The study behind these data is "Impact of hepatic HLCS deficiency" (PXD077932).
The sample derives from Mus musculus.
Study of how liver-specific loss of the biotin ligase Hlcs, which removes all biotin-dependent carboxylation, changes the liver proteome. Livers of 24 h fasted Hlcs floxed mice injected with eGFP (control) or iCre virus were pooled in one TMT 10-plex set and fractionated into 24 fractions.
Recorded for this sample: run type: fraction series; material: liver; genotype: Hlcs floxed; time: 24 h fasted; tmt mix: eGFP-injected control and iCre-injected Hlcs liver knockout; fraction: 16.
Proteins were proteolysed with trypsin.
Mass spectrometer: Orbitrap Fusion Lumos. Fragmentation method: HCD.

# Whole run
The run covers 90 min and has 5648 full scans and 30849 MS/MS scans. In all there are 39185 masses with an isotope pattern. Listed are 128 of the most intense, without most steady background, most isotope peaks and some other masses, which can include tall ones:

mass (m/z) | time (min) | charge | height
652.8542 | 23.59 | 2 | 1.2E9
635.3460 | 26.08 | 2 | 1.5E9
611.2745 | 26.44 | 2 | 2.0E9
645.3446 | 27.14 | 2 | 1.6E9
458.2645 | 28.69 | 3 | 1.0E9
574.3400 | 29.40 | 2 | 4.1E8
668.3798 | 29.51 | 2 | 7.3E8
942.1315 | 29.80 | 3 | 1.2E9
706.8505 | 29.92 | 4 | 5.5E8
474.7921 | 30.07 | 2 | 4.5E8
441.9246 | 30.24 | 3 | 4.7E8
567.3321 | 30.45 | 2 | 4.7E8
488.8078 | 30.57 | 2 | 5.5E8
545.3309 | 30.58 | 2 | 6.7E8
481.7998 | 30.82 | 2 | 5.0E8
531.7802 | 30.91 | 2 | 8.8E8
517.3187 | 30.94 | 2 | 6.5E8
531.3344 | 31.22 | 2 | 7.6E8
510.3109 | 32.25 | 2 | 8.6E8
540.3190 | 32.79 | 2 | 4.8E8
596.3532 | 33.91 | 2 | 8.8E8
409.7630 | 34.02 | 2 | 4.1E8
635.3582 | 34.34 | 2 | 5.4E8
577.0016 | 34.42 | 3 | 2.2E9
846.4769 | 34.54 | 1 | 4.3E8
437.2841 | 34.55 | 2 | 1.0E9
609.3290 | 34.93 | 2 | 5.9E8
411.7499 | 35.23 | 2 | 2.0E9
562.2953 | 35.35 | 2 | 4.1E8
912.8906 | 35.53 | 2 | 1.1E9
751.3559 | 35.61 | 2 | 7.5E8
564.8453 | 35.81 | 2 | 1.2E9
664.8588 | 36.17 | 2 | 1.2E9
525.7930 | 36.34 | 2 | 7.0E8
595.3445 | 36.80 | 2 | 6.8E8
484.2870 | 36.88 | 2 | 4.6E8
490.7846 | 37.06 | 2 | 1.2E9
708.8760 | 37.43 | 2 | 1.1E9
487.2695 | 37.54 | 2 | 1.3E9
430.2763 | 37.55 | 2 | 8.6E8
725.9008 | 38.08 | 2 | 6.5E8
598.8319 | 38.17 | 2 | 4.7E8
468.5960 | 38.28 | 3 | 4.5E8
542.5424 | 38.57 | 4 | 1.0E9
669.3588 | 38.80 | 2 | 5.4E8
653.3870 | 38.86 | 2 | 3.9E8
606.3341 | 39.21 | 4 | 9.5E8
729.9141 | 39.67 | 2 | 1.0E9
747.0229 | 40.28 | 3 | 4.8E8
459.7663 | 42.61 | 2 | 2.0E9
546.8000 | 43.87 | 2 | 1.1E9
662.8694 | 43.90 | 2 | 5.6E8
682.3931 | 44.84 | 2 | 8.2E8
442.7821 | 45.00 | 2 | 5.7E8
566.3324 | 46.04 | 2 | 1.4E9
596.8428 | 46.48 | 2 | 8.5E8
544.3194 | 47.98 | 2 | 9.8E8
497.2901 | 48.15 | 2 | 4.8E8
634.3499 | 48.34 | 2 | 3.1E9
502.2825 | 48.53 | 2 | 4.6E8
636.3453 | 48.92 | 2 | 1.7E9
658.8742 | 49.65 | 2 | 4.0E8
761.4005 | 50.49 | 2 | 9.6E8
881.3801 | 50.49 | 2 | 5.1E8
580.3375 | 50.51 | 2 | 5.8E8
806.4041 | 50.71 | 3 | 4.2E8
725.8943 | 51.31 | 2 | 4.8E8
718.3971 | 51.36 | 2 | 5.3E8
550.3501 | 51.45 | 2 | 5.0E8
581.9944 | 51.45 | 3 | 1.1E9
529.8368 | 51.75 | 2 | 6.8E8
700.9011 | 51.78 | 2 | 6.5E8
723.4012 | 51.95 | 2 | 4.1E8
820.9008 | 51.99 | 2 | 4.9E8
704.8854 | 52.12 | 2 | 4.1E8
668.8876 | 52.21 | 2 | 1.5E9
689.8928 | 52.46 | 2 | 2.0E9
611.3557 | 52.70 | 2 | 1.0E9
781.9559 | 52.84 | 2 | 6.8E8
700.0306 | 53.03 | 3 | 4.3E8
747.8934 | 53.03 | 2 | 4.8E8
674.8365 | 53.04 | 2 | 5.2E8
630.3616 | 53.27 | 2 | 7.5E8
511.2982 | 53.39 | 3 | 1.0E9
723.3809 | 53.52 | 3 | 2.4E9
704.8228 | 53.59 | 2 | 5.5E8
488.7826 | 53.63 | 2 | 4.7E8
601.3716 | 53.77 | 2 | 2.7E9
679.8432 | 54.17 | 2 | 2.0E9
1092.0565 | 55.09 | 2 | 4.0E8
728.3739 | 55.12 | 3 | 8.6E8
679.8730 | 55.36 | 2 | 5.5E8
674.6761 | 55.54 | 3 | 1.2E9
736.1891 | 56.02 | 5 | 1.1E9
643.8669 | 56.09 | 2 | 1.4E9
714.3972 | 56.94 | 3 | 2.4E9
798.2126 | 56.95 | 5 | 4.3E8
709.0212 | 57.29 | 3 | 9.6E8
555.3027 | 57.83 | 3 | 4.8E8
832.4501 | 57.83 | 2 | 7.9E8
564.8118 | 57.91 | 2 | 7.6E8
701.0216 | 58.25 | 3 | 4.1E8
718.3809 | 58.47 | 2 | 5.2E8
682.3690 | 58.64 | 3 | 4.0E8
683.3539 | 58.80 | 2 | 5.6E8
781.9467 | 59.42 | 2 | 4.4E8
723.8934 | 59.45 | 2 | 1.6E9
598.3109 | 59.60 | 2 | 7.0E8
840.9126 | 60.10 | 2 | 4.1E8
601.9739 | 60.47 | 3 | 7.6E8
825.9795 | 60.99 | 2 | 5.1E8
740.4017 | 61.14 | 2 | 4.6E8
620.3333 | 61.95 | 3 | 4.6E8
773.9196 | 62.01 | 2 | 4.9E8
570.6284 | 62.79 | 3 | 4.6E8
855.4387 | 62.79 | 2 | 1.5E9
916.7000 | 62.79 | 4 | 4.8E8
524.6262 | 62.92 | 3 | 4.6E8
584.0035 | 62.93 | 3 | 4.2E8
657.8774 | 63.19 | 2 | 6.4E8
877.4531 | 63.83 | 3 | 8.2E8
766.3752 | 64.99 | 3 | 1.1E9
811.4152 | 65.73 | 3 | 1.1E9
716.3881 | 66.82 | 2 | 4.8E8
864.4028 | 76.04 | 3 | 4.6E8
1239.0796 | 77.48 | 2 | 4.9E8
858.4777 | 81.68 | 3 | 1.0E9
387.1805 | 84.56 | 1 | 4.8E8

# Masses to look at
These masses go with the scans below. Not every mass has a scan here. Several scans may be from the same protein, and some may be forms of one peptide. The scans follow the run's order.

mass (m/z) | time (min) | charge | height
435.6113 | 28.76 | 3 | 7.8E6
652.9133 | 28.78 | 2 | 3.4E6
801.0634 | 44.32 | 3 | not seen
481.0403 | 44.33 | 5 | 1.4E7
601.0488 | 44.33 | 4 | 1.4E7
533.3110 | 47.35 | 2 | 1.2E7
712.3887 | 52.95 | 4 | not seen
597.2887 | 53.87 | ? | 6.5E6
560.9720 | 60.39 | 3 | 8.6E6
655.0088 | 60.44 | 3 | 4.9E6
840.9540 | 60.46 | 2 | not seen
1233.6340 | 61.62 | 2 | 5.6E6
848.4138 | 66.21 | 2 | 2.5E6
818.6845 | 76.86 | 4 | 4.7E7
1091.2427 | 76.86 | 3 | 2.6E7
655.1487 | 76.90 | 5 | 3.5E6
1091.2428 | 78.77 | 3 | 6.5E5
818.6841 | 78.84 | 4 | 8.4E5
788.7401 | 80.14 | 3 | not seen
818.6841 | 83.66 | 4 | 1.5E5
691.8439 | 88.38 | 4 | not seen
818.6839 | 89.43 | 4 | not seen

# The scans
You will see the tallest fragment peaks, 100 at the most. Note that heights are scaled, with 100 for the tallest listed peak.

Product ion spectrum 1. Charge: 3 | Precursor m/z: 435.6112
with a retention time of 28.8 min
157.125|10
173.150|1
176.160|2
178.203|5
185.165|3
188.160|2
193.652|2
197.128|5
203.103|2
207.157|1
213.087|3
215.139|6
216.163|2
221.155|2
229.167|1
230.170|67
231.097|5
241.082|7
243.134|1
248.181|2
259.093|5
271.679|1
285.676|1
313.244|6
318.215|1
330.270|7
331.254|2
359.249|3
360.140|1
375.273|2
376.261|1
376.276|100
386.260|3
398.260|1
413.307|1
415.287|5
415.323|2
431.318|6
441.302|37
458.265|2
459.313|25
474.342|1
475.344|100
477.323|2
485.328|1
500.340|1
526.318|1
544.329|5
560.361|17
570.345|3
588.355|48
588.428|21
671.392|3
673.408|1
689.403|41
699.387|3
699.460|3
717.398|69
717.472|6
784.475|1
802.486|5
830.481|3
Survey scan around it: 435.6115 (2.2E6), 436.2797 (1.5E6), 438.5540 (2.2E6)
Ion assignments:
  376.28 y1 +K(+229.16)
  475.34 y2 +V
  588.43 y3 +I
  717.47 y4 +E
  459.31 b2 +K(+229.16)T
  588.36 b3 +E
  717.40 b4 +E
  830.48 b5 +I
  359.25 y1-NH3
  699.46 y4-H2O
  441.30 b2-H2O
  221.16 b2-H2O++
  570.35 b3-H2O
  285.68 b3-H2O++
  699.39 b4-H2O
  330.27 a1
  431.32 a2
  560.36 a3
  689.40 a4
  802.49 a5
  203.10 internal TE-CO
  213.09 internal TE-H2O
  215.14 internal EI-CO
  231.10 internal TE
  241.08 internal EE-H2O
  243.13 internal EI
  259.09 internal EE
  360.14 internal TEE
  230.17 intact tag
Candidate: K(+229.16)TEEIVK(+229.16)
Reliability: 0.80
Not ruled out: none
Source protein: Acyl-coenzyme A diphosphatase NUDT19 (Nudt19, P11930), if the peptide is right

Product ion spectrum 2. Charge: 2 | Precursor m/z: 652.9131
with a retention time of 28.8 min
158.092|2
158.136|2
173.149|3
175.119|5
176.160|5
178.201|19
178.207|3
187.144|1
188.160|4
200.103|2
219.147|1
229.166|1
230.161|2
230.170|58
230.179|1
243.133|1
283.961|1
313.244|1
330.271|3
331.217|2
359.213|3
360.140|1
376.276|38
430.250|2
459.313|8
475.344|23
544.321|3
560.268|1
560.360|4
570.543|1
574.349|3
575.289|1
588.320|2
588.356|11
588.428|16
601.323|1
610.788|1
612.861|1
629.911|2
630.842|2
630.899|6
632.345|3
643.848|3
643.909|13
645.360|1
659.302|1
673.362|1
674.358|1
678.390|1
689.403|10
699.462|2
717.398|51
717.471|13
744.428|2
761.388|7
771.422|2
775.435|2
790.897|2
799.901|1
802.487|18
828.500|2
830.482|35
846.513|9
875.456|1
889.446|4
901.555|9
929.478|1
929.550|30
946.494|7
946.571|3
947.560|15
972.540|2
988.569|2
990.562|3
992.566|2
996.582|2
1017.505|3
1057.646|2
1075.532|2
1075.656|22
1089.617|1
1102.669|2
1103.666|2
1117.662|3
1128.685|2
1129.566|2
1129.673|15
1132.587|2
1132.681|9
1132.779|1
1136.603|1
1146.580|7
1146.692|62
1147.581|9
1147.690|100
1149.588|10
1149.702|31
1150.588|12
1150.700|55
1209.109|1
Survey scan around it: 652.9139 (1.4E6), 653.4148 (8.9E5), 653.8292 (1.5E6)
Ion assignments:
  376.28 y1 +K(+229.16)
  475.34 y2 +V
  588.43 y3 +I
  717.47 y4 +E
  846.51 y5 +E
  947.56 y6 +T
  459.31 b2 +K(+229.16)T
  588.36 b3 +E
  717.40 b4 +E
  830.48 b5 +I
  929.55 b6 +V
  699.46 y4-H2O
  828.50 y5-H2O
  330.27 a1
  560.36 a3
  689.40 a4
  802.49 a5
  901.56 a6
  643.91 precursor-H2O++
  360.14 internal TEE
  230.17 intact tag
Candidate: K(+229.16)TEEIVK(+229.16)
Reliability: 0.85
Not ruled out: none
Source protein: Acyl-coenzyme A diphosphatase NUDT19 (Nudt19, P11930)

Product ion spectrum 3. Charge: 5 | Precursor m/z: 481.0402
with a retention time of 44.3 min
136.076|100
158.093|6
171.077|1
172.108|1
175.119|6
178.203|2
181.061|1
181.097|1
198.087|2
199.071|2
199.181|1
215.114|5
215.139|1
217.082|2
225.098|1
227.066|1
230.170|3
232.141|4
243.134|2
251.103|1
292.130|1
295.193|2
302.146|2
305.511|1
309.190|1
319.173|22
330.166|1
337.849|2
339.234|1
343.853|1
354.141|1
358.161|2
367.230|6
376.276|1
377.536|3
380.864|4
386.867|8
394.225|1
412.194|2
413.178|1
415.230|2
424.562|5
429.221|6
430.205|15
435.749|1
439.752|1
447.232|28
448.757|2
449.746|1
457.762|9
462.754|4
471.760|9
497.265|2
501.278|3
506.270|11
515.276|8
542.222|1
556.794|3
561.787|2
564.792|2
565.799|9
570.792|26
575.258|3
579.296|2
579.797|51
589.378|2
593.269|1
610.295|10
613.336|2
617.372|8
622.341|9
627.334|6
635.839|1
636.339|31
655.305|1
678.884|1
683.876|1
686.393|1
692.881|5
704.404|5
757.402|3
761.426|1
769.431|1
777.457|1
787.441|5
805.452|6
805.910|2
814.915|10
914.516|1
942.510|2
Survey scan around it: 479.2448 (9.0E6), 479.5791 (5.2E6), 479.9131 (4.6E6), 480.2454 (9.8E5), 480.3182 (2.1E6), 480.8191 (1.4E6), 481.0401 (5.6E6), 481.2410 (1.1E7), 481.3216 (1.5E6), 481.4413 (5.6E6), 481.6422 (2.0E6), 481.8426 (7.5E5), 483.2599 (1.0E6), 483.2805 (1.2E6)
Ion assignments:
  175.12 y1 +R
  232.14 y2 +G
  319.17 y3 +S
  447.23 y4 +Q
  610.30 y5 +Y
  367.23 b1 +(+229.16)-H
  617.37 b3 +LH
  309.19 b3++
  704.40 b4 +S
  805.45 b5 +T
  942.51 b6 +H
  471.76 b6++
  515.28 b7++ +S
  343.85 b7+++
  579.80 b8++ +E
  386.87 b8+++
  636.34 b9++ +L
  424.56 b9+++
  692.88 b10++ +L
  757.40 b11++ +E
  814.92 b12++ +D
  158.09 y1-NH3
  215.11 y2-NH3
  302.15 y3-NH3
  429.22 y4-H2O
  430.21 y4-NH3
  593.27 y5-NH3
  686.39 b4-H2O
  787.44 b5-H2O
  394.23 b5-H2O++
  462.75 b6-H2O++
  506.27 b7-H2O++
  570.79 b8-H2O++
  627.33 b9-H2O++
  683.88 b10-H2O++
  805.91 b12-H2O++
  339.23 a1
  589.38 a3
  777.46 a5
  914.52 a6
  199.07 internal SE-H2O
  215.14 internal EL-CO
  217.08 internal SE
  225.10 internal HS
  243.13 internal EL
  292.13 internal YQ
  330.17 internal SEL
  354.14 internal HSE
  358.16 internal LED
  413.18 internal STHS
  542.22 internal YYQS
  136.08 Y immonium
  230.17 intact tag
Candidate: (+229.16)-HLHSTHSELLEDYYQSGR
Reliability: 0.99
Not ruled out: none
Source protein: ATP-binding cassette sub-family D member 3 (Abcd3, P55096)

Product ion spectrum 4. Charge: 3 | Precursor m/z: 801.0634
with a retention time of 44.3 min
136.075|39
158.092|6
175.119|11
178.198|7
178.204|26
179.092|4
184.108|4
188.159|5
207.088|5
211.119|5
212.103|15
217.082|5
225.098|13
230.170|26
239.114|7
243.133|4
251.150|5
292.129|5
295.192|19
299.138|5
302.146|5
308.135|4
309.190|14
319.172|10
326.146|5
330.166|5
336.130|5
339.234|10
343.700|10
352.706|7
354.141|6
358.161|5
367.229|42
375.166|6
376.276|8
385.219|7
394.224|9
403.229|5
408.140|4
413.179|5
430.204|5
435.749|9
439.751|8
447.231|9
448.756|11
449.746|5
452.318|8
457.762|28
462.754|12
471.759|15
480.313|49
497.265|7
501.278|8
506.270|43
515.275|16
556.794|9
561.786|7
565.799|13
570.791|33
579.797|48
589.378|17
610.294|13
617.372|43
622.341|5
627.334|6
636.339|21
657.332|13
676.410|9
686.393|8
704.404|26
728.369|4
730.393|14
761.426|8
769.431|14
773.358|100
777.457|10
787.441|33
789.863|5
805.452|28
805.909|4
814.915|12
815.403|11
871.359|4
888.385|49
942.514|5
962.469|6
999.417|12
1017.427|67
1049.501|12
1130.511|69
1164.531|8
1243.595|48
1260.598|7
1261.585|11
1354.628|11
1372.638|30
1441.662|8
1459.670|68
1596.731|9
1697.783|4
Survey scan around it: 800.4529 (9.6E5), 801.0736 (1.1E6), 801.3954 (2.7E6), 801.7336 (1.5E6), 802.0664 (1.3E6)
The same neutral mass as scan 3, at another charge and at about the same time. The peaks in common include scan 3's b7++, b8++, b9++, b12++, y1, y3, y4 and y5.
Ion assignments:
  175.12 y1 +R
  319.17 y3 +SG
  447.23 y4 +Q
  610.29 y5 +Y
  773.36 y6 +Y
  888.39 y7 +D
  1017.43 y8 +E
  1130.51 y9 +L
  1243.60 y10 +L
  1372.64 y11 +E
  1459.67 y12 +S
  1596.73 y13 +H
  1697.78 y14 +T
  367.23 b1 +(+229.16)-H
  480.31 b2 +L
  617.37 b3 +H
  309.19 b3++
  704.40 b4 +S
  352.71 b4++
  805.45 b5 +T
  403.23 b5++
  942.51 b6 +H
  471.76 b6++
  515.28 b7++ +S
  579.80 b8++ +E
  636.34 b9++ +L
  814.92 b12++ +LED
  158.09 y1-NH3
  302.15 y3-NH3
  430.20 y4-NH3
  871.36 y7-NH3
  999.42 y8-H2O
  1354.63 y11-H2O
  1441.66 y12-H2O
  789.86 y13-H2O++
  686.39 b4-H2O
  343.70 b4-H2O++
  787.44 b5-H2O
  394.22 b5-H2O++
  462.75 b6-H2O++
  506.27 b7-H2O++
  570.79 b8-H2O++
  627.33 b9-H2O++
  805.91 b12-H2O++
  339.23 a1
  452.32 a2
  589.38 a3
  676.41 a4
  777.46 a5
  207.09 internal HS-H2O
  211.12 internal TH-CO
  217.08 internal SE
  225.10 internal HS
  239.11 internal TH
  243.13 internal EL
  251.15 internal LH
  292.13 internal YQ
  308.14 internal HST-H2O
  326.15 internal HST
  330.17 internal SEL
  336.13 internal HSE-H2O
  354.14 internal HSE
  358.16 internal LED
  408.14 internal EDY
  413.18 internal STHS
  136.08 Y immonium
  230.17 intact tag
Candidate: (+229.16)-HLHSTHSELLEDYYQSGR
Reliability: 0.99
Not ruled out: none
Source protein: ATP-binding cassette sub-family D member 3 (Abcd3, P55096)

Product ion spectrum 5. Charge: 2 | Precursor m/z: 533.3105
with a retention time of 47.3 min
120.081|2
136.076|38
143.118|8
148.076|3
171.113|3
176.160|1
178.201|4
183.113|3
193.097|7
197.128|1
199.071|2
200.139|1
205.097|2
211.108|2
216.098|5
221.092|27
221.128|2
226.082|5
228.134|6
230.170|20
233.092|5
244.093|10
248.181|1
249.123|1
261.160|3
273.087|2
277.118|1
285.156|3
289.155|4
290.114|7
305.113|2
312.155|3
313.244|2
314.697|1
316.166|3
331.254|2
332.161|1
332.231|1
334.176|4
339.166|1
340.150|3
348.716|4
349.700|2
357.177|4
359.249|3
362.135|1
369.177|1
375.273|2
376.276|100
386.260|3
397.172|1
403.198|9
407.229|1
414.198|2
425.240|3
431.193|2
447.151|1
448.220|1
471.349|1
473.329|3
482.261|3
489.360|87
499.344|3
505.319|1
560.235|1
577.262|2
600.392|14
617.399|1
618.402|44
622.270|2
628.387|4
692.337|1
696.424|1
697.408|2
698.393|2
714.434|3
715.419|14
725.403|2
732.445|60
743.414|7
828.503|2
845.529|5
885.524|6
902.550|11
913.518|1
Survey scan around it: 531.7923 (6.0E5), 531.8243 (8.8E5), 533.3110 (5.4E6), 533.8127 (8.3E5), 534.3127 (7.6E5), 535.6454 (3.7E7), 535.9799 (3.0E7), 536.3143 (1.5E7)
Ion assignments:
  376.28 y1 +K(+229.16)
  489.36 y2 +L
  618.40 y3 +E
  732.45 y4 +N
  845.53 y5 +L
  902.55 y6 +G
  221.09 b2 +YG
  334.18 b3 +L
  448.22 b4 +N
  577.26 b5 +E
  359.25 y1-NH3
  471.35 y2-H2O
  600.39 y3-H2O
  714.43 y4-H2O
  715.42 y4-NH3
  828.50 y5-NH3
  885.52 y6-NH3
  316.17 b3-H2O
  431.19 b4-NH3
  560.24 b5-NH3
  193.10 a2
  143.12 internal GL-CO
  171.11 internal GL
  200.14 internal LN-CO
  216.10 internal NE-CO
  226.08 internal NE-H2O
  228.13 internal LN
  244.09 internal NE
  285.16 internal GLN
  339.17 internal LNE-H2O
  357.18 internal LNE
  414.20 internal GLNE
  136.08 Y immonium
  230.17 intact tag
Candidate: YGLNELK(+229.16)
Reliability: 0.99
Not ruled out: none
Source protein: ATP-binding cassette sub-family D member 3 (Abcd3, P55096)

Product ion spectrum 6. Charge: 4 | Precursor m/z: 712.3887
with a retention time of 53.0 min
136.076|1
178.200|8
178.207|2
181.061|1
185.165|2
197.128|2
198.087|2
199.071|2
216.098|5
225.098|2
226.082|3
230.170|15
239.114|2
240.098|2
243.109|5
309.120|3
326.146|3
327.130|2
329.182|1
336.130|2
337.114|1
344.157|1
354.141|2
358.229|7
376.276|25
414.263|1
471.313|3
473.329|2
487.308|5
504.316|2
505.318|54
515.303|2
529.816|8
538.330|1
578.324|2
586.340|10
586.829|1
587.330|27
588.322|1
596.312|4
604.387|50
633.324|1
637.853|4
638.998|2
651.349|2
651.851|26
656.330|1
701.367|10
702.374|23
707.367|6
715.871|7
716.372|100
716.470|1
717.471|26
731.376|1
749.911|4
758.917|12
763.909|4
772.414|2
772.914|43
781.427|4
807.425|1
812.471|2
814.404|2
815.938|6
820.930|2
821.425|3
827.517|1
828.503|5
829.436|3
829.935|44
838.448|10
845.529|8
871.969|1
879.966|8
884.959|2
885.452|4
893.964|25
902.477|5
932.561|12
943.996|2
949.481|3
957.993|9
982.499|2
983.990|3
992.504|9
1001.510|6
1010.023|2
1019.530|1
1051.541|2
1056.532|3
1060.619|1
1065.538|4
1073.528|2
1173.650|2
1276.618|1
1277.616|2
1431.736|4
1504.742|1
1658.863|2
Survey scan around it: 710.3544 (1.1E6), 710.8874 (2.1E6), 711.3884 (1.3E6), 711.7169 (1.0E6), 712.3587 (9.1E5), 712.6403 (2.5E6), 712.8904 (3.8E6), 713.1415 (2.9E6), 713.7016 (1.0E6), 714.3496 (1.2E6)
Ion assignments:
  376.28 y1 +K(+229.16)
  505.32 y2 +E
  604.39 y3 +V
  717.47 y4 +L
  845.53 y5 +Q
  932.56 y6 +S
  1060.62 y7 +Q
  358.23 b1 +(+229.16)-Q
  471.31 b2 +L
  586.34 b3 +D
  701.37 b4 +D
  529.82 b5++ +K(+229.16)
  1173.65 b6 +D
  587.33 b6++
  651.85 b7++ +E
  1431.74 b8 +E
  716.37 b8++
  772.91 b9++ +I
  1658.86 b10 +N
  829.94 b10++
  893.96 b11++ +Q
  957.99 b12++ +Q
  1001.51 b13++ +S
  1065.54 b14++ +Q
  487.31 y2-H2O
  827.52 y5-H2O
  828.50 y5-NH3
  414.26 y5-H2O++
  578.32 b6-H2O++
  707.37 b8-H2O++
  763.91 b9-H2O++
  820.93 b10-H2O++
  821.43 b10-NH3++
  884.96 b11-H2O++
  885.45 b11-NH3++
  949.48 b12-NH3++
  992.50 b13-H2O++
  1056.53 b14-H2O++
  198.09 internal QS-H2O
  216.10 internal QS
  243.11 internal NQ
  326.15 internal QQS-H2O
  329.18 internal SQL
  344.16 internal QQS
  588.32 internal DDK(+229.16)
  731.38 internal K(+229.16)DEE
  230.17 intact tag
Candidate: (+229.16)-QLDDK(+229.16)DEEINQQSQLVEK(+229.16)
Reliability: 0.99
Not ruled out: none
Source protein: Kinesin-1 heavy chain (Kif5b, Q61768)

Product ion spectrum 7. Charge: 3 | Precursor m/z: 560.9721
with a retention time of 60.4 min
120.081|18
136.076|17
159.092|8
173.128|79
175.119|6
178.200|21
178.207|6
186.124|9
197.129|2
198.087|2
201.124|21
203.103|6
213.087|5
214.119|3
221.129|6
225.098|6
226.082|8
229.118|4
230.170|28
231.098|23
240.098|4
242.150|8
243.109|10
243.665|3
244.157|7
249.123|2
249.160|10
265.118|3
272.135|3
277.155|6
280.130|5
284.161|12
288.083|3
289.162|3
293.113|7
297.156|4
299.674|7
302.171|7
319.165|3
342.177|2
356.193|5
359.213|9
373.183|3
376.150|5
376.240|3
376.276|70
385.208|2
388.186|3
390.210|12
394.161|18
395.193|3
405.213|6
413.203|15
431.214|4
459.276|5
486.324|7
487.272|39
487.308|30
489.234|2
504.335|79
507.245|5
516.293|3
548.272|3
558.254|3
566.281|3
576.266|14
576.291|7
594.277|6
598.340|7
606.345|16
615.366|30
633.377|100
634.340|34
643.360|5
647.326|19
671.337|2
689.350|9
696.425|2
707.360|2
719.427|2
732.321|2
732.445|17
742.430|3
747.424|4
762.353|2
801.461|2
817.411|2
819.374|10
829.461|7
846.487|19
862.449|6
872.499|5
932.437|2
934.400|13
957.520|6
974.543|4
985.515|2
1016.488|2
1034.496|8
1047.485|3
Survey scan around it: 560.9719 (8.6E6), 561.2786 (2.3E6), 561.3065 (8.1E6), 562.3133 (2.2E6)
Ion assignments:
  376.28 y1 +K(+229.16)
  504.34 y2 +Q
  633.38 y3 +E
  732.45 y4 +V
  846.49 y5 +N
  974.54 y6 +Q
  201.12 b2 +SL
  302.17 b3 +T
  431.21 b4 +E
  594.28 b5 +Y
  707.36 b6 +L
  486.32 y2-H2O
  487.31 y2-NH3
  244.16 y2-NH3++
  615.37 y3-H2O
  829.46 y5-NH3
  957.52 y6-NH3
  284.16 b3-H2O
  413.20 b4-H2O
  576.27 b5-H2O
  689.35 b6-H2O
  817.41 b7-H2O
  932.44 b8-NH3
  173.13 a2
  566.28 a5
  186.12 internal NV-CO
  203.10 internal TE-CO
  213.09 internal TE-H2O
  214.12 internal NV
  229.12 internal VE
  231.10 internal TE
  242.15 internal LQ
  243.11 internal QN
  249.16 internal YL-CO
  265.12 internal EY-CO
  277.16 internal YL
  293.11 internal EY
  342.18 internal QNV
  356.19 internal LQN
  376.15 internal TEY-H2O
  394.16 internal TEY
  405.21 internal YLQ
  507.25 internal LTEY
  136.08 Y immonium
  230.17 intact tag
Candidate: SLTEYLQNVEQK(+229.16)
Reliability: 0.99
Not ruled out: none
Source protein: Kinesin-1 heavy chain (Kif5b, Q61768)

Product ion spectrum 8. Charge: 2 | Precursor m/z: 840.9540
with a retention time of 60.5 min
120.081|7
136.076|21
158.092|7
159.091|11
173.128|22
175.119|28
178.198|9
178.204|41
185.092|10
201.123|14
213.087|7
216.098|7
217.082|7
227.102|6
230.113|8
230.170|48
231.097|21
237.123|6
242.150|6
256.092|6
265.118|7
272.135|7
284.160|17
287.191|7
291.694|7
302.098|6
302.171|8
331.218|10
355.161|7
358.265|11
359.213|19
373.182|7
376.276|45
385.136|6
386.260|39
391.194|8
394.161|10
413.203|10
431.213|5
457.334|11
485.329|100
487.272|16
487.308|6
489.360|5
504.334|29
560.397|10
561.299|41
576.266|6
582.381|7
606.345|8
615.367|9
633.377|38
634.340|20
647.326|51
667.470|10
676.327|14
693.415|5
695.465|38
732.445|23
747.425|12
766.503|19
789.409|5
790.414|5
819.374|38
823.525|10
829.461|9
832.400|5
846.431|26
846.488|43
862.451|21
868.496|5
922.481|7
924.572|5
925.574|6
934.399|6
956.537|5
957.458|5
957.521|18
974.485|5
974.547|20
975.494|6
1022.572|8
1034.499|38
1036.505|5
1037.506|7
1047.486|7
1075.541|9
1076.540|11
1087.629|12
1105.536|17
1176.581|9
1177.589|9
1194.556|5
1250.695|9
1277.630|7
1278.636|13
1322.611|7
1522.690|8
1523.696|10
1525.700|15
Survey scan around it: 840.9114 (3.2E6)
The same neutral mass as scan 7, in a different charge state and at about the same time. The peaks in common include that scan's b3, b4, y1, y2, y3, y4, y5 and y6.
Ion assignments:
  376.28 y1 +K(+229.16)
  504.33 y2 +Q
  633.38 y3 +E
  732.45 y4 +V
  846.49 y5 +N
  974.55 y6 +Q
  1087.63 y7 +L
  1250.70 y8 +Y
  201.12 b2 +SL
  302.17 b3 +T
  431.21 b4 +E
  358.27 y1-H2O
  487.31 y2-NH3
  615.37 y3-H2O
  829.46 y5-NH3
  956.54 y6-H2O
  957.52 y6-NH3
  284.16 b3-H2O
  413.20 b4-H2O
  576.27 b5-H2O
  173.13 a2
  394.16 internal TEY
  136.08 Y immonium
  230.17 intact tag
Candidate: SLTEYLQNVEQK(+229.16)
Reliability: 0.99
Not ruled out: none
Source protein: Kinesin-1 heavy chain (Kif5b, Q61768)

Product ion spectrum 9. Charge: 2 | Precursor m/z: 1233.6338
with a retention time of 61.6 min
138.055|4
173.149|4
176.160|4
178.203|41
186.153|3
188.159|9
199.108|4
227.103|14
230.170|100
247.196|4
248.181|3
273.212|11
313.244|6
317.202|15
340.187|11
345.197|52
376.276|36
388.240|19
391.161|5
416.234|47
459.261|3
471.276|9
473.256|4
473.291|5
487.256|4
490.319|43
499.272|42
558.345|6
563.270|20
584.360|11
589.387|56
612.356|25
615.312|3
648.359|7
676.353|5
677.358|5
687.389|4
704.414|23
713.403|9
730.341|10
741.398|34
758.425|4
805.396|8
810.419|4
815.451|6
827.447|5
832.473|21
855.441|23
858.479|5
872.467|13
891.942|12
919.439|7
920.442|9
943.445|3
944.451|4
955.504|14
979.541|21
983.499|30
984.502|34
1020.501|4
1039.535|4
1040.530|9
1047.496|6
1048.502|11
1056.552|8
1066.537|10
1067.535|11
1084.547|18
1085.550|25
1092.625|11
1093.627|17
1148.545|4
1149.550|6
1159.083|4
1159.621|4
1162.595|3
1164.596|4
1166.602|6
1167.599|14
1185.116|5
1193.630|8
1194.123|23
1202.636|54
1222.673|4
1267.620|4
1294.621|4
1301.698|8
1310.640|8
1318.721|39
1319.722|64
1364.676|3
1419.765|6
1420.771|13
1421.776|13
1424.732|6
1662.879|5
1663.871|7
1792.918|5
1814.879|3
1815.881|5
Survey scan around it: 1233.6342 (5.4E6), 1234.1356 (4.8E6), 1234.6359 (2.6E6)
Ion assignments: none
Candidate: unassigned

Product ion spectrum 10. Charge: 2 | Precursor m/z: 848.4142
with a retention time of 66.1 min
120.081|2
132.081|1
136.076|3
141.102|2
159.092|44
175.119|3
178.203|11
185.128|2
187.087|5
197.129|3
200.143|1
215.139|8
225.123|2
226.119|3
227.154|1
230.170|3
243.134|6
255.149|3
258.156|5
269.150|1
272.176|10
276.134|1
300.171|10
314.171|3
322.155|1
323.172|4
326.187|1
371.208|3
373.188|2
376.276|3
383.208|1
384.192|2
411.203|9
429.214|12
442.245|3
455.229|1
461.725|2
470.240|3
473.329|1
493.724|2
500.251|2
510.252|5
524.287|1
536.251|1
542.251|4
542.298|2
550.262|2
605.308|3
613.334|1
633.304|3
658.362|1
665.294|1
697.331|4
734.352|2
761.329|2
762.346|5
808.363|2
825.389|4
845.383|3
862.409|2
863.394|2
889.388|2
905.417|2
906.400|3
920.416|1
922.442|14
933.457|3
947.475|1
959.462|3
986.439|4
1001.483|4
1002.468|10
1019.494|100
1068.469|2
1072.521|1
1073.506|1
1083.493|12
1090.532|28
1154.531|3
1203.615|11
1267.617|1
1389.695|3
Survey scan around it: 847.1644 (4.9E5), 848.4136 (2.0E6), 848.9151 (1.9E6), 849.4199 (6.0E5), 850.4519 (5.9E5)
Ion assignments:
  175.12 y1 +R
  322.16 y2 +M(+15.99)
  761.33 y5 +FYE
  889.39 y6 +Q
  986.44 y7 +P
  493.72 y7++
  1083.49 y8 +P
  542.25 y8++
  1154.53 y9 +A
  1267.62 y10 +L
  243.13 b2 +EI
  429.21 b3 +W
  542.30 b4 +L
  613.33 b5 +A
  258.16 y2-CH4SO
  550.26 y4-CH4SO
  697.33 y5-CH4SO
  825.39 y6-CH4SO
  922.44 y7-CH4SO
  461.73 y7-CH4SO++
  1019.49 y8-CH4SO
  510.25 y8-CH4SO++
  1090.53 y9-CH4SO
  1203.62 y10-CH4SO
  1389.70 y11-CH4SO
  225.12 b2-H2O
  411.20 b3-H2O
  524.29 b4-H2O
  215.14 a2
  323.17 internal PPQ
  371.21 internal WLA
  373.19 internal PQF
  470.24 internal PPQF
  536.25 internal PQFY
  633.30 internal PPQFY
  665.29 internal PQFYE
  762.35 internal PPQFYE
  120.08 F immonium
  136.08 Y immonium
  159.09 W immonium
Candidate: EIWLAPPQFYEM(+15.99)R
Reliability: 0.99
Not ruled out: none
Source protein: Acyl-coenzyme A diphosphatase NUDT19 (Nudt19, P11930)

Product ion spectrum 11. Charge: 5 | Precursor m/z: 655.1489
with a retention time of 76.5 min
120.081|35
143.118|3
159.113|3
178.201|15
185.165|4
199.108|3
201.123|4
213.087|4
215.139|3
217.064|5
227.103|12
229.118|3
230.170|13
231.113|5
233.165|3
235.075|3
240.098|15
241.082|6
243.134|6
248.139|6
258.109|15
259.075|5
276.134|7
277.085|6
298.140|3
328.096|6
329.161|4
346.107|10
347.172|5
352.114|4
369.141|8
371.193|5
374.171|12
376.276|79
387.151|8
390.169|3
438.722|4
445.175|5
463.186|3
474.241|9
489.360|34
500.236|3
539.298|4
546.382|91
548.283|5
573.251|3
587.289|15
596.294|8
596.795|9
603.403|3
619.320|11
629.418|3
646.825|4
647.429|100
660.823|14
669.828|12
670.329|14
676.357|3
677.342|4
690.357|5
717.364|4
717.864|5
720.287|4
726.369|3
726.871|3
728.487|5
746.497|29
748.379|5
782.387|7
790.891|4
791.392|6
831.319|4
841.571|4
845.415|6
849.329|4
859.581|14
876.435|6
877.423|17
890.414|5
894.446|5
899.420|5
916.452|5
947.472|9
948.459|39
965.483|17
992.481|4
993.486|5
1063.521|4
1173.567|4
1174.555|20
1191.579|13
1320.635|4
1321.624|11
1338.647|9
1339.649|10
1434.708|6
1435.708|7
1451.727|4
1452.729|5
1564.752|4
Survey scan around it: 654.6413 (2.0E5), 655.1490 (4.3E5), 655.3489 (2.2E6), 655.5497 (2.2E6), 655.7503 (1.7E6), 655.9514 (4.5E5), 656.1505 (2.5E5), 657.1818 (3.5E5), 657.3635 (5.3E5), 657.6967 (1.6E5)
Ion assignments:
  376.28 y1 +K(+229.16)
  489.36 y2 +I
  546.38 y3 +G
  647.43 y4 +T
  746.50 y5 +V
  859.58 y6 +L
  276.13 b2 +QF
  347.17 b3 +A
  894.45 b8
  965.48 b9 +A
  1191.58 b11 +PE
  596.29 b11++
  1338.65 b12 +F
  669.83 b12++
  1451.73 b13 +I
  726.37 b13++
  790.89 b14++ +E
  629.42 y4-H2O
  728.49 y5-H2O
  841.57 y6-H2O
  329.16 b3-H2O
  539.30 b5-H2O
  676.36 b6-H2O
  677.34 b6-NH3
  748.38 b7-NH3
  876.44 b8-H2O
  877.42 b8-NH3
  438.72 b8-H2O++
  947.47 b9-H2O
  948.46 b9-NH3
  474.24 b9-H2O++
  1173.57 b11-H2O
  1174.56 b11-NH3
  587.29 b11-H2O++
  1320.64 b12-H2O
  1321.62 b12-NH3
  660.82 b12-H2O++
  1434.71 b13-NH3
  717.36 b13-H2O++
  899.42 b16-NH3++
  248.14 a2
  199.11 internal PE-CO
  201.12 internal VT
  215.14 internal IE-CO
  217.06 internal M(+15.99)S-H2O
  227.10 internal PE
  229.12 internal VE
  235.08 internal M(+15.99)S
  240.10 internal EQ-H2O
  243.13 internal IE
  258.11 internal EQ
  259.08 internal EM(+15.99)-H2O
  277.09 internal EM(+15.99)
  298.14 internal EAP
  369.14 internal EQE-H2O
  371.19 internal QEI
  374.17 internal PEF
  387.15 internal EQE
  390.17 internal IEM(+15.99)
  463.19 internal EM(+15.99)SV
  500.24 internal EQEI
  548.28 internal PIHAE
  619.32 internal PIHAEA
  120.08 F immonium
  230.17 intact tag
  596.80 b11++ isotope
  670.33 b12++ isotope
  717.86 b13-H2O++ isotope
  726.87 b13++ isotope
  791.39 b14++ isotope
  1339.65 b12 isotope
  1435.71 b13-NH3 isotope
  1452.73 b13 isotope
Candidate: QFAPIHAEAPEFIEM(+15.99)SVEQEILVTGIK(+229.16)
Reliability: 0.99
Not ruled out: none
Source protein: ATP synthase F(1) complex catalytic subunit beta, mitochondrial (Atp5f1b, P56480)

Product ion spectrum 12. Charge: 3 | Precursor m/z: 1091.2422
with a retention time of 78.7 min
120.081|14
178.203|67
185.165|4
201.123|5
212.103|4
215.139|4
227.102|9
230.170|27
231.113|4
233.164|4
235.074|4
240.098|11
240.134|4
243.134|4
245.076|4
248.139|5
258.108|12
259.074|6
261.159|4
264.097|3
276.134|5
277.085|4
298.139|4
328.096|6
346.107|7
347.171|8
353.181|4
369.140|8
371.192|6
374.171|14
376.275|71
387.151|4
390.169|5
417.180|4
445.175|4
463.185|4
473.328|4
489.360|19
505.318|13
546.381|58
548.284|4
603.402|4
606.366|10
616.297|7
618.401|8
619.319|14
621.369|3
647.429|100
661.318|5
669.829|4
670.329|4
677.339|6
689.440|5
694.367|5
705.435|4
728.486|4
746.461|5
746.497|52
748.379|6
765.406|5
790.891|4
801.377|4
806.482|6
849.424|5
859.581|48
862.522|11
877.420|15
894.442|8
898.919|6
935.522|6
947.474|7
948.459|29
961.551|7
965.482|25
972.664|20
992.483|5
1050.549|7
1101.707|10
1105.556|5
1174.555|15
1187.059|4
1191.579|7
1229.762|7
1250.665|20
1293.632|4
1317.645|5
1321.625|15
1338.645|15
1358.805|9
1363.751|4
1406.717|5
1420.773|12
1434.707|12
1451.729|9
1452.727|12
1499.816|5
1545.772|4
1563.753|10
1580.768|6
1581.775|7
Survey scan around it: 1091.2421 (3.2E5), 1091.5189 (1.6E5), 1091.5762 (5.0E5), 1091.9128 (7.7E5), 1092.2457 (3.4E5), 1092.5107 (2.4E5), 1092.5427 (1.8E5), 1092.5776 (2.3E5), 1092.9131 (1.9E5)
Same neutral mass as scan 11, at another charge, but 2 min later. Shared peaks include scan 11's b13, b14++, y1, y2, y3, y4, y5 and y6.
Ion assignments:
  376.28 y1 +K(+229.16)
  489.36 y2 +I
  546.38 y3 +G
  647.43 y4 +T
  746.50 y5 +V
  859.58 y6 +L
  972.66 y7 +I
  1101.71 y8 +E
  1229.76 y9 +Q
  1358.81 y10 +E
  276.13 b2 +QF
  347.17 b3 +A
  694.37 b6 +PIH
  765.41 b7 +A
  894.44 b8 +E
  965.48 b9 +A
  1191.58 b11 +PE
  1338.65 b12 +F
  669.83 b12++
  1451.73 b13 +I
  1580.77 b14 +E
  790.89 b14++
  728.49 y5-H2O
  677.34 b6-NH3
  748.38 b7-NH3
  877.42 b8-NH3
  947.47 b9-H2O
  948.46 b9-NH3
  1174.56 b11-NH3
  1321.63 b12-NH3
  661.32 b12-NH3++
  1434.71 b13-NH3
  1563.75 b14-NH3
  898.92 b16-H2O++
  248.14 a2
  201.12 internal VT
  215.14 internal IE-CO
  227.10 internal PE
  233.16 internal FI-CO
  235.07 internal M(+15.99)S
  240.10 internal EQ-H2O
  243.13 internal IE
  258.11 internal EQ
  259.07 internal EM(+15.99)-H2O
  261.16 internal FI
  277.09 internal EM(+15.99)
  298.14 internal EAP
  353.18 internal QEI-H2O
  369.14 internal EQE-H2O
  371.19 internal QEI
  374.17 internal PEF
  387.15 internal EQE
  390.17 internal IEM(+15.99)
  463.19 internal EM(+15.99)SV
  548.28 internal PIHAE
  616.30 internal PEFIE
  619.32 internal PIHAEA
  120.08 F immonium
  230.17 intact tag
  670.33 b12++ isotope
  1452.73 b13 isotope
  1581.78 b14 isotope
Candidate: QFAPIHAEAPEFIEM(+15.99)SVEQEILVTGIK(+229.16)
Reliability: 0.99
Not ruled out: none
Source protein: ATP synthase F(1) complex catalytic subunit beta, mitochondrial (Atp5f1b, P56480)

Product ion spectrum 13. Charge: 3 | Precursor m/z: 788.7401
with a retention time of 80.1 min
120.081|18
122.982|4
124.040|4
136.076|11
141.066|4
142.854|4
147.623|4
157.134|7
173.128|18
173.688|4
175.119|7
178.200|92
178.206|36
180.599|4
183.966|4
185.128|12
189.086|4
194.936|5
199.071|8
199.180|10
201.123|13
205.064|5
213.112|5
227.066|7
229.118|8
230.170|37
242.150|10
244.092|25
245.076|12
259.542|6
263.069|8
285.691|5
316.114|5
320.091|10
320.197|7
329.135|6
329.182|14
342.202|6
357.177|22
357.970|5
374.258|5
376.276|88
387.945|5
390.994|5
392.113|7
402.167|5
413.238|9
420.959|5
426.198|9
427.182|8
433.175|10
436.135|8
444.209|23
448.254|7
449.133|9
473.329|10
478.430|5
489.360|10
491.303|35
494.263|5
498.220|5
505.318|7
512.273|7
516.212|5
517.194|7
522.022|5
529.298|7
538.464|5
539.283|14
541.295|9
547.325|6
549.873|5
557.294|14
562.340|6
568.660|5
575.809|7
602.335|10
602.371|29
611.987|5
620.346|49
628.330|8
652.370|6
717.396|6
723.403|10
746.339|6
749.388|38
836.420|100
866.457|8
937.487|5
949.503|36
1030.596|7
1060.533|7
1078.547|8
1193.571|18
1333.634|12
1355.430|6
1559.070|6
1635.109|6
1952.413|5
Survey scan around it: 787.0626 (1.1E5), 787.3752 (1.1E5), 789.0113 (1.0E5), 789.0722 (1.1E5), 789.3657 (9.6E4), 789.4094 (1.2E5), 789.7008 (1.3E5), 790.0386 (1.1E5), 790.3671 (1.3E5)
Ion assignments:
  376.28 y1 +K(+229.16)
  491.30 y2 +D
  620.35 y3 +E
  749.39 y4 +E
  836.42 y5 +S
  949.50 y6 +L
  1078.55 y7 +E
  1193.57 y8 +D
  201.12 b2 +SL
  329.18 b3 +Q
  444.21 b4 +D
  557.29 b5 +I
  602.34 y3-H2O
  1060.53 y7-H2O
  1333.63 y10-CH4SO
  426.20 b4-H2O
  427.18 b4-NH3
  539.28 b5-H2O
  652.37 b6-H2O
  723.40 b7-H2O
  173.13 a2
  529.30 a5
  157.13 internal IA-CO
  185.13 internal IA
  205.06 internal GM(+15.99)
  227.07 internal DE-H2O
  229.12 internal DI
  242.15 internal LQ
  244.09 internal QD
  245.08 internal DE
  263.07 internal M(+15.99)D
  320.09 internal GM(+15.99)D
  342.20 internal DII
  357.18 internal LQD
  392.11 internal M(+15.99)DE
  413.24 internal DIIA
  433.18 internal LGM(+15.99)D
  449.13 internal GM(+15.99)DE
  230.17 intact tag
Candidate: SLQDIIAILGM(+15.99)DELSEEDK(+229.16)
Reliability: 0.99
Not ruled out: none
Source protein: ATP synthase F(1) complex catalytic subunit beta, mitochondrial (Atp5f1b, P56480)

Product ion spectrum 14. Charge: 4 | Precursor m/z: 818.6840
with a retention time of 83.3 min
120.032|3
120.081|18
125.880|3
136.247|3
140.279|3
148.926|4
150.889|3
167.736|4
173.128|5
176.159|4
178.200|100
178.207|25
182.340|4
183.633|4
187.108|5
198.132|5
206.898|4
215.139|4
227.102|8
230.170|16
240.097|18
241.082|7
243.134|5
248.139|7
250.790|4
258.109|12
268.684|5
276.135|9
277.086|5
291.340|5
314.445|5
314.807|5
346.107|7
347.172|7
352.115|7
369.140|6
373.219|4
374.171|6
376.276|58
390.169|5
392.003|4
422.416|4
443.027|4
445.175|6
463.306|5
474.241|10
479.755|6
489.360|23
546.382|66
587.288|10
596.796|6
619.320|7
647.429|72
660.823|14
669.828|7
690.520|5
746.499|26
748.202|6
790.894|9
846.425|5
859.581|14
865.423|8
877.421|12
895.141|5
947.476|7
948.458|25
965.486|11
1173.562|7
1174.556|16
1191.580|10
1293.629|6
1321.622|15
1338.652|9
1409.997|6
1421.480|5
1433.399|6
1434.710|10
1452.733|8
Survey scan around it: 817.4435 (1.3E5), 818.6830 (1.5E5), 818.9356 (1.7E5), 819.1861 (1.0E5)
Same neutral mass as scan 11, at another charge, but 7 min later. The peaks in common include that scan's b12++, b14++, y1, y2, y3, y4, y5 and y6.
Ion assignments:
  376.28 y1 +K(+229.16)
  489.36 y2 +I
  546.38 y3 +G
  647.43 y4 +T
  746.50 y5 +V
  859.58 y6 +L
  276.14 b2 +QF
  347.17 b3 +A
  965.49 b9
  1191.58 b11 +PE
  1338.65 b12 +F
  669.83 b12++
  790.89 b14++ +IE
  877.42 b8-NH3
  947.48 b9-H2O
  948.46 b9-NH3
  474.24 b9-H2O++
  1173.56 b11-H2O
  1174.56 b11-NH3
  587.29 b11-H2O++
  1321.62 b12-NH3
  660.82 b12-H2O++
  1434.71 b13-NH3
  248.14 a2
  187.11 internal SV
  215.14 internal IE-CO
  227.10 internal PE
  240.10 internal EQ-H2O
  243.13 internal IE
  258.11 internal EQ
  277.09 internal EM(+15.99)
  374.17 internal PEF
  390.17 internal IEM(+15.99)
  619.32 internal PIHAEA
  120.08 F immonium
  230.17 intact tag
Candidate: QFAPIHAEAPEFIEM(+15.99)SVEQEILVTGIK(+229.16)
Reliability: 0.90
Not ruled out: none
Source protein: ATP synthase F(1) complex catalytic subunit beta, mitochondrial (Atp5f1b, P56480)

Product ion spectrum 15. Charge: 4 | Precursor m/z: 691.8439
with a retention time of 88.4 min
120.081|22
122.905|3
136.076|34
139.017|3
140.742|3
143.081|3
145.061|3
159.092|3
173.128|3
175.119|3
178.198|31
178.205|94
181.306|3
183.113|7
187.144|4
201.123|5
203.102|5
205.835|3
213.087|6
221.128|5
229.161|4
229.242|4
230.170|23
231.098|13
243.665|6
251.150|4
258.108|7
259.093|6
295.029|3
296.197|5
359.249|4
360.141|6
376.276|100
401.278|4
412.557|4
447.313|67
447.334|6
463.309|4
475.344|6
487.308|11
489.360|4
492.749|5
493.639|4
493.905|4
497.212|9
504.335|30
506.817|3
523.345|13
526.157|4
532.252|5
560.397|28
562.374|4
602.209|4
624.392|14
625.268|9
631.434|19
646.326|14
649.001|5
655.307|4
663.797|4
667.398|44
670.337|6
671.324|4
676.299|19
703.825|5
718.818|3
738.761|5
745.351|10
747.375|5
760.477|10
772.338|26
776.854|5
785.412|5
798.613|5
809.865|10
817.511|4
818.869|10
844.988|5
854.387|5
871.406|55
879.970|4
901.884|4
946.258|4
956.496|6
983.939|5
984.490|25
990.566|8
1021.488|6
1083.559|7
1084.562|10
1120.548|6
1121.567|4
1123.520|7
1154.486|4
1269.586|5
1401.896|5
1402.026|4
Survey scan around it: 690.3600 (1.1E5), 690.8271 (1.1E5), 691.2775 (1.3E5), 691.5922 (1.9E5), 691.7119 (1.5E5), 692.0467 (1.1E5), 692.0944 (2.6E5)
Ion assignments: none
Candidate: unidentified

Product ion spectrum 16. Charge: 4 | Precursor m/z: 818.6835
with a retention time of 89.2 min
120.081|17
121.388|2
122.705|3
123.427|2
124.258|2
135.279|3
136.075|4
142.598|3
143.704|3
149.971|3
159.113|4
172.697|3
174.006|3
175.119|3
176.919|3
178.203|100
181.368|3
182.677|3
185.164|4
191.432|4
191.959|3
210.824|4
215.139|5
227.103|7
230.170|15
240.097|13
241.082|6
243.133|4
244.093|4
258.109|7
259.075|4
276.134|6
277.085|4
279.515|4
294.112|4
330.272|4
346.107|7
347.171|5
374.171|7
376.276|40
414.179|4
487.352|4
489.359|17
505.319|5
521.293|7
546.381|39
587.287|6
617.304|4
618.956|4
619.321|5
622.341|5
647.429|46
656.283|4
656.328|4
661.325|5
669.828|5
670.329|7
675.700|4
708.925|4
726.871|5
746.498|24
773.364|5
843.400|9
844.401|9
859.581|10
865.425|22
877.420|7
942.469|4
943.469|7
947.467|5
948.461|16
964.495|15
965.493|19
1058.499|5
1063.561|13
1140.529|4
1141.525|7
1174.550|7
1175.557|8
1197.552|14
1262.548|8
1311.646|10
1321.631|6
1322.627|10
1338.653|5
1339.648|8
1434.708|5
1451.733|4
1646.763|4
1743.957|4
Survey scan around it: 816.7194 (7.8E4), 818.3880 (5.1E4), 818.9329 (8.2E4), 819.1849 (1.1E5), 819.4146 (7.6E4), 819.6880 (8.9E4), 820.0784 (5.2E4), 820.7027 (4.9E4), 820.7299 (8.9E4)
Same neutral mass as scan 12, at another charge, but 11 min later. Shared peaks include that scan's b12++, b13, y1, y2, y3, y4, y5 and y6.
Ion assignments:
  376.28 y1 +K(+229.16)
  489.36 y2 +I
  546.38 y3 +G
  647.43 y4 +T
  746.50 y5 +V
  859.58 y6 +L
  276.13 b2 +QF
  347.17 b3 +A
  965.49 b9
  1338.65 b12 +PEF
  669.83 b12++
  1451.73 b13 +I
  877.42 b8-NH3
  947.47 b9-H2O
  948.46 b9-NH3
  1174.55 b11-NH3
  587.29 b11-H2O++
  1321.63 b12-NH3
  1434.71 b13-NH3
  1141.53 b20-H2O++
  374.17 internal PEF
  619.32 internal PIHAEA
  120.08 F immonium
  230.17 intact tag
  670.33 b12++ isotope
  1175.56 b11-NH3 isotope
  1339.65 b12 isotope
Candidate: QFAPIHAEAPEFIEM(+15.99)SVEQEILVTGIK(+229.16)
Reliability: 0.90
Not ruled out: none
Source protein: ATP synthase F(1) complex catalytic subunit beta, mitochondrial (Atp5f1b, P56480)

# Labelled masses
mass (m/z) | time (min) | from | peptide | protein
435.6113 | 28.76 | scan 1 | K(+229.16)TEEIVK(+229.16) (uncertain) | Nudt19, if the peptide is right
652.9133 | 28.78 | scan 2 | K(+229.16)TEEIVK(+229.16) | Nudt19
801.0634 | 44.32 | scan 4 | (+229.16)-HLHSTHSELLEDYYQSGR | Abcd3
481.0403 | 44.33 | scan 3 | (+229.16)-HLHSTHSELLEDYYQSGR | Abcd3
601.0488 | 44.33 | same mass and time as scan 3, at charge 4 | (+229.16)-HLHSTHSELLEDYYQSGR | Abcd3
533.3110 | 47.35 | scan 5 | YGLNELK(+229.16) | Abcd3
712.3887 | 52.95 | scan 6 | (+229.16)-QLDDK(+229.16)DEEINQQSQLVEK(+229.16) | Kif5b
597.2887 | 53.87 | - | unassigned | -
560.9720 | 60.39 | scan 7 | SLTEYLQNVEQK(+229.16) | Kif5b
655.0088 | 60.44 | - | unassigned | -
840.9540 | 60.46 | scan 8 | SLTEYLQNVEQK(+229.16) | Kif5b
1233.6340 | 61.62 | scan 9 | unassigned | -
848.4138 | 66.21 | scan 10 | EIWLAPPQFYEM(+15.99)R | Nudt19
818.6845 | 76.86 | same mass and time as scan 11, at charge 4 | QFAPIHAEAPEFIEM(+15.99)SVEQEILVTGIK(+229.16) | Atp5f1b
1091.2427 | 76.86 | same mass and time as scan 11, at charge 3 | QFAPIHAEAPEFIEM(+15.99)SVEQEILVTGIK(+229.16) | Atp5f1b
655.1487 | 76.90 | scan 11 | QFAPIHAEAPEFIEM(+15.99)SVEQEILVTGIK(+229.16) | Atp5f1b
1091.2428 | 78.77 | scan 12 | QFAPIHAEAPEFIEM(+15.99)SVEQEILVTGIK(+229.16) | Atp5f1b
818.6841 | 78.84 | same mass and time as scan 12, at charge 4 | QFAPIHAEAPEFIEM(+15.99)SVEQEILVTGIK(+229.16) | Atp5f1b
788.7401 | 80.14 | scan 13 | SLQDIIAILGM(+15.99)DELSEEDK(+229.16) | Atp5f1b
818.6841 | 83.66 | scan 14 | QFAPIHAEAPEFIEM(+15.99)SVEQEILVTGIK(+229.16) | Atp5f1b
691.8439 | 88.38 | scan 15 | unassigned | -
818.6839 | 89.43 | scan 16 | QFAPIHAEAPEFIEM(+15.99)SVEQEILVTGIK(+229.16) | Atp5f1b

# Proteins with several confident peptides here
- Scans 2 and 10: 2 peptides of Acyl-coenzyme A diphosphatase NUDT19 (Nudt19, P11930). These scans cover residues 232-244 and 307-313 of its 357 residues. Scan 1 may belong here too.
- Scans 3, 4 and 5: 2 peptides of ATP-binding cassette sub-family D member 3 (Abcd3, P55096). These scans cover residues 145-151 and 345-362 of its 659 residues.
- Scans 6, 7 and 8: 2 peptides of Kinesin-1 heavy chain (Kif5b, Q61768). These scans cover residues 431-448 and 645-656 of its 963 residues.
- Scans 11, 12, 13, 14 and 16: 2 peptides of ATP synthase F(1) complex catalytic subunit beta, mitochondrial (Atp5f1b, P56480). These scans cover residues 162-188 and 433-451 of its 529 residues.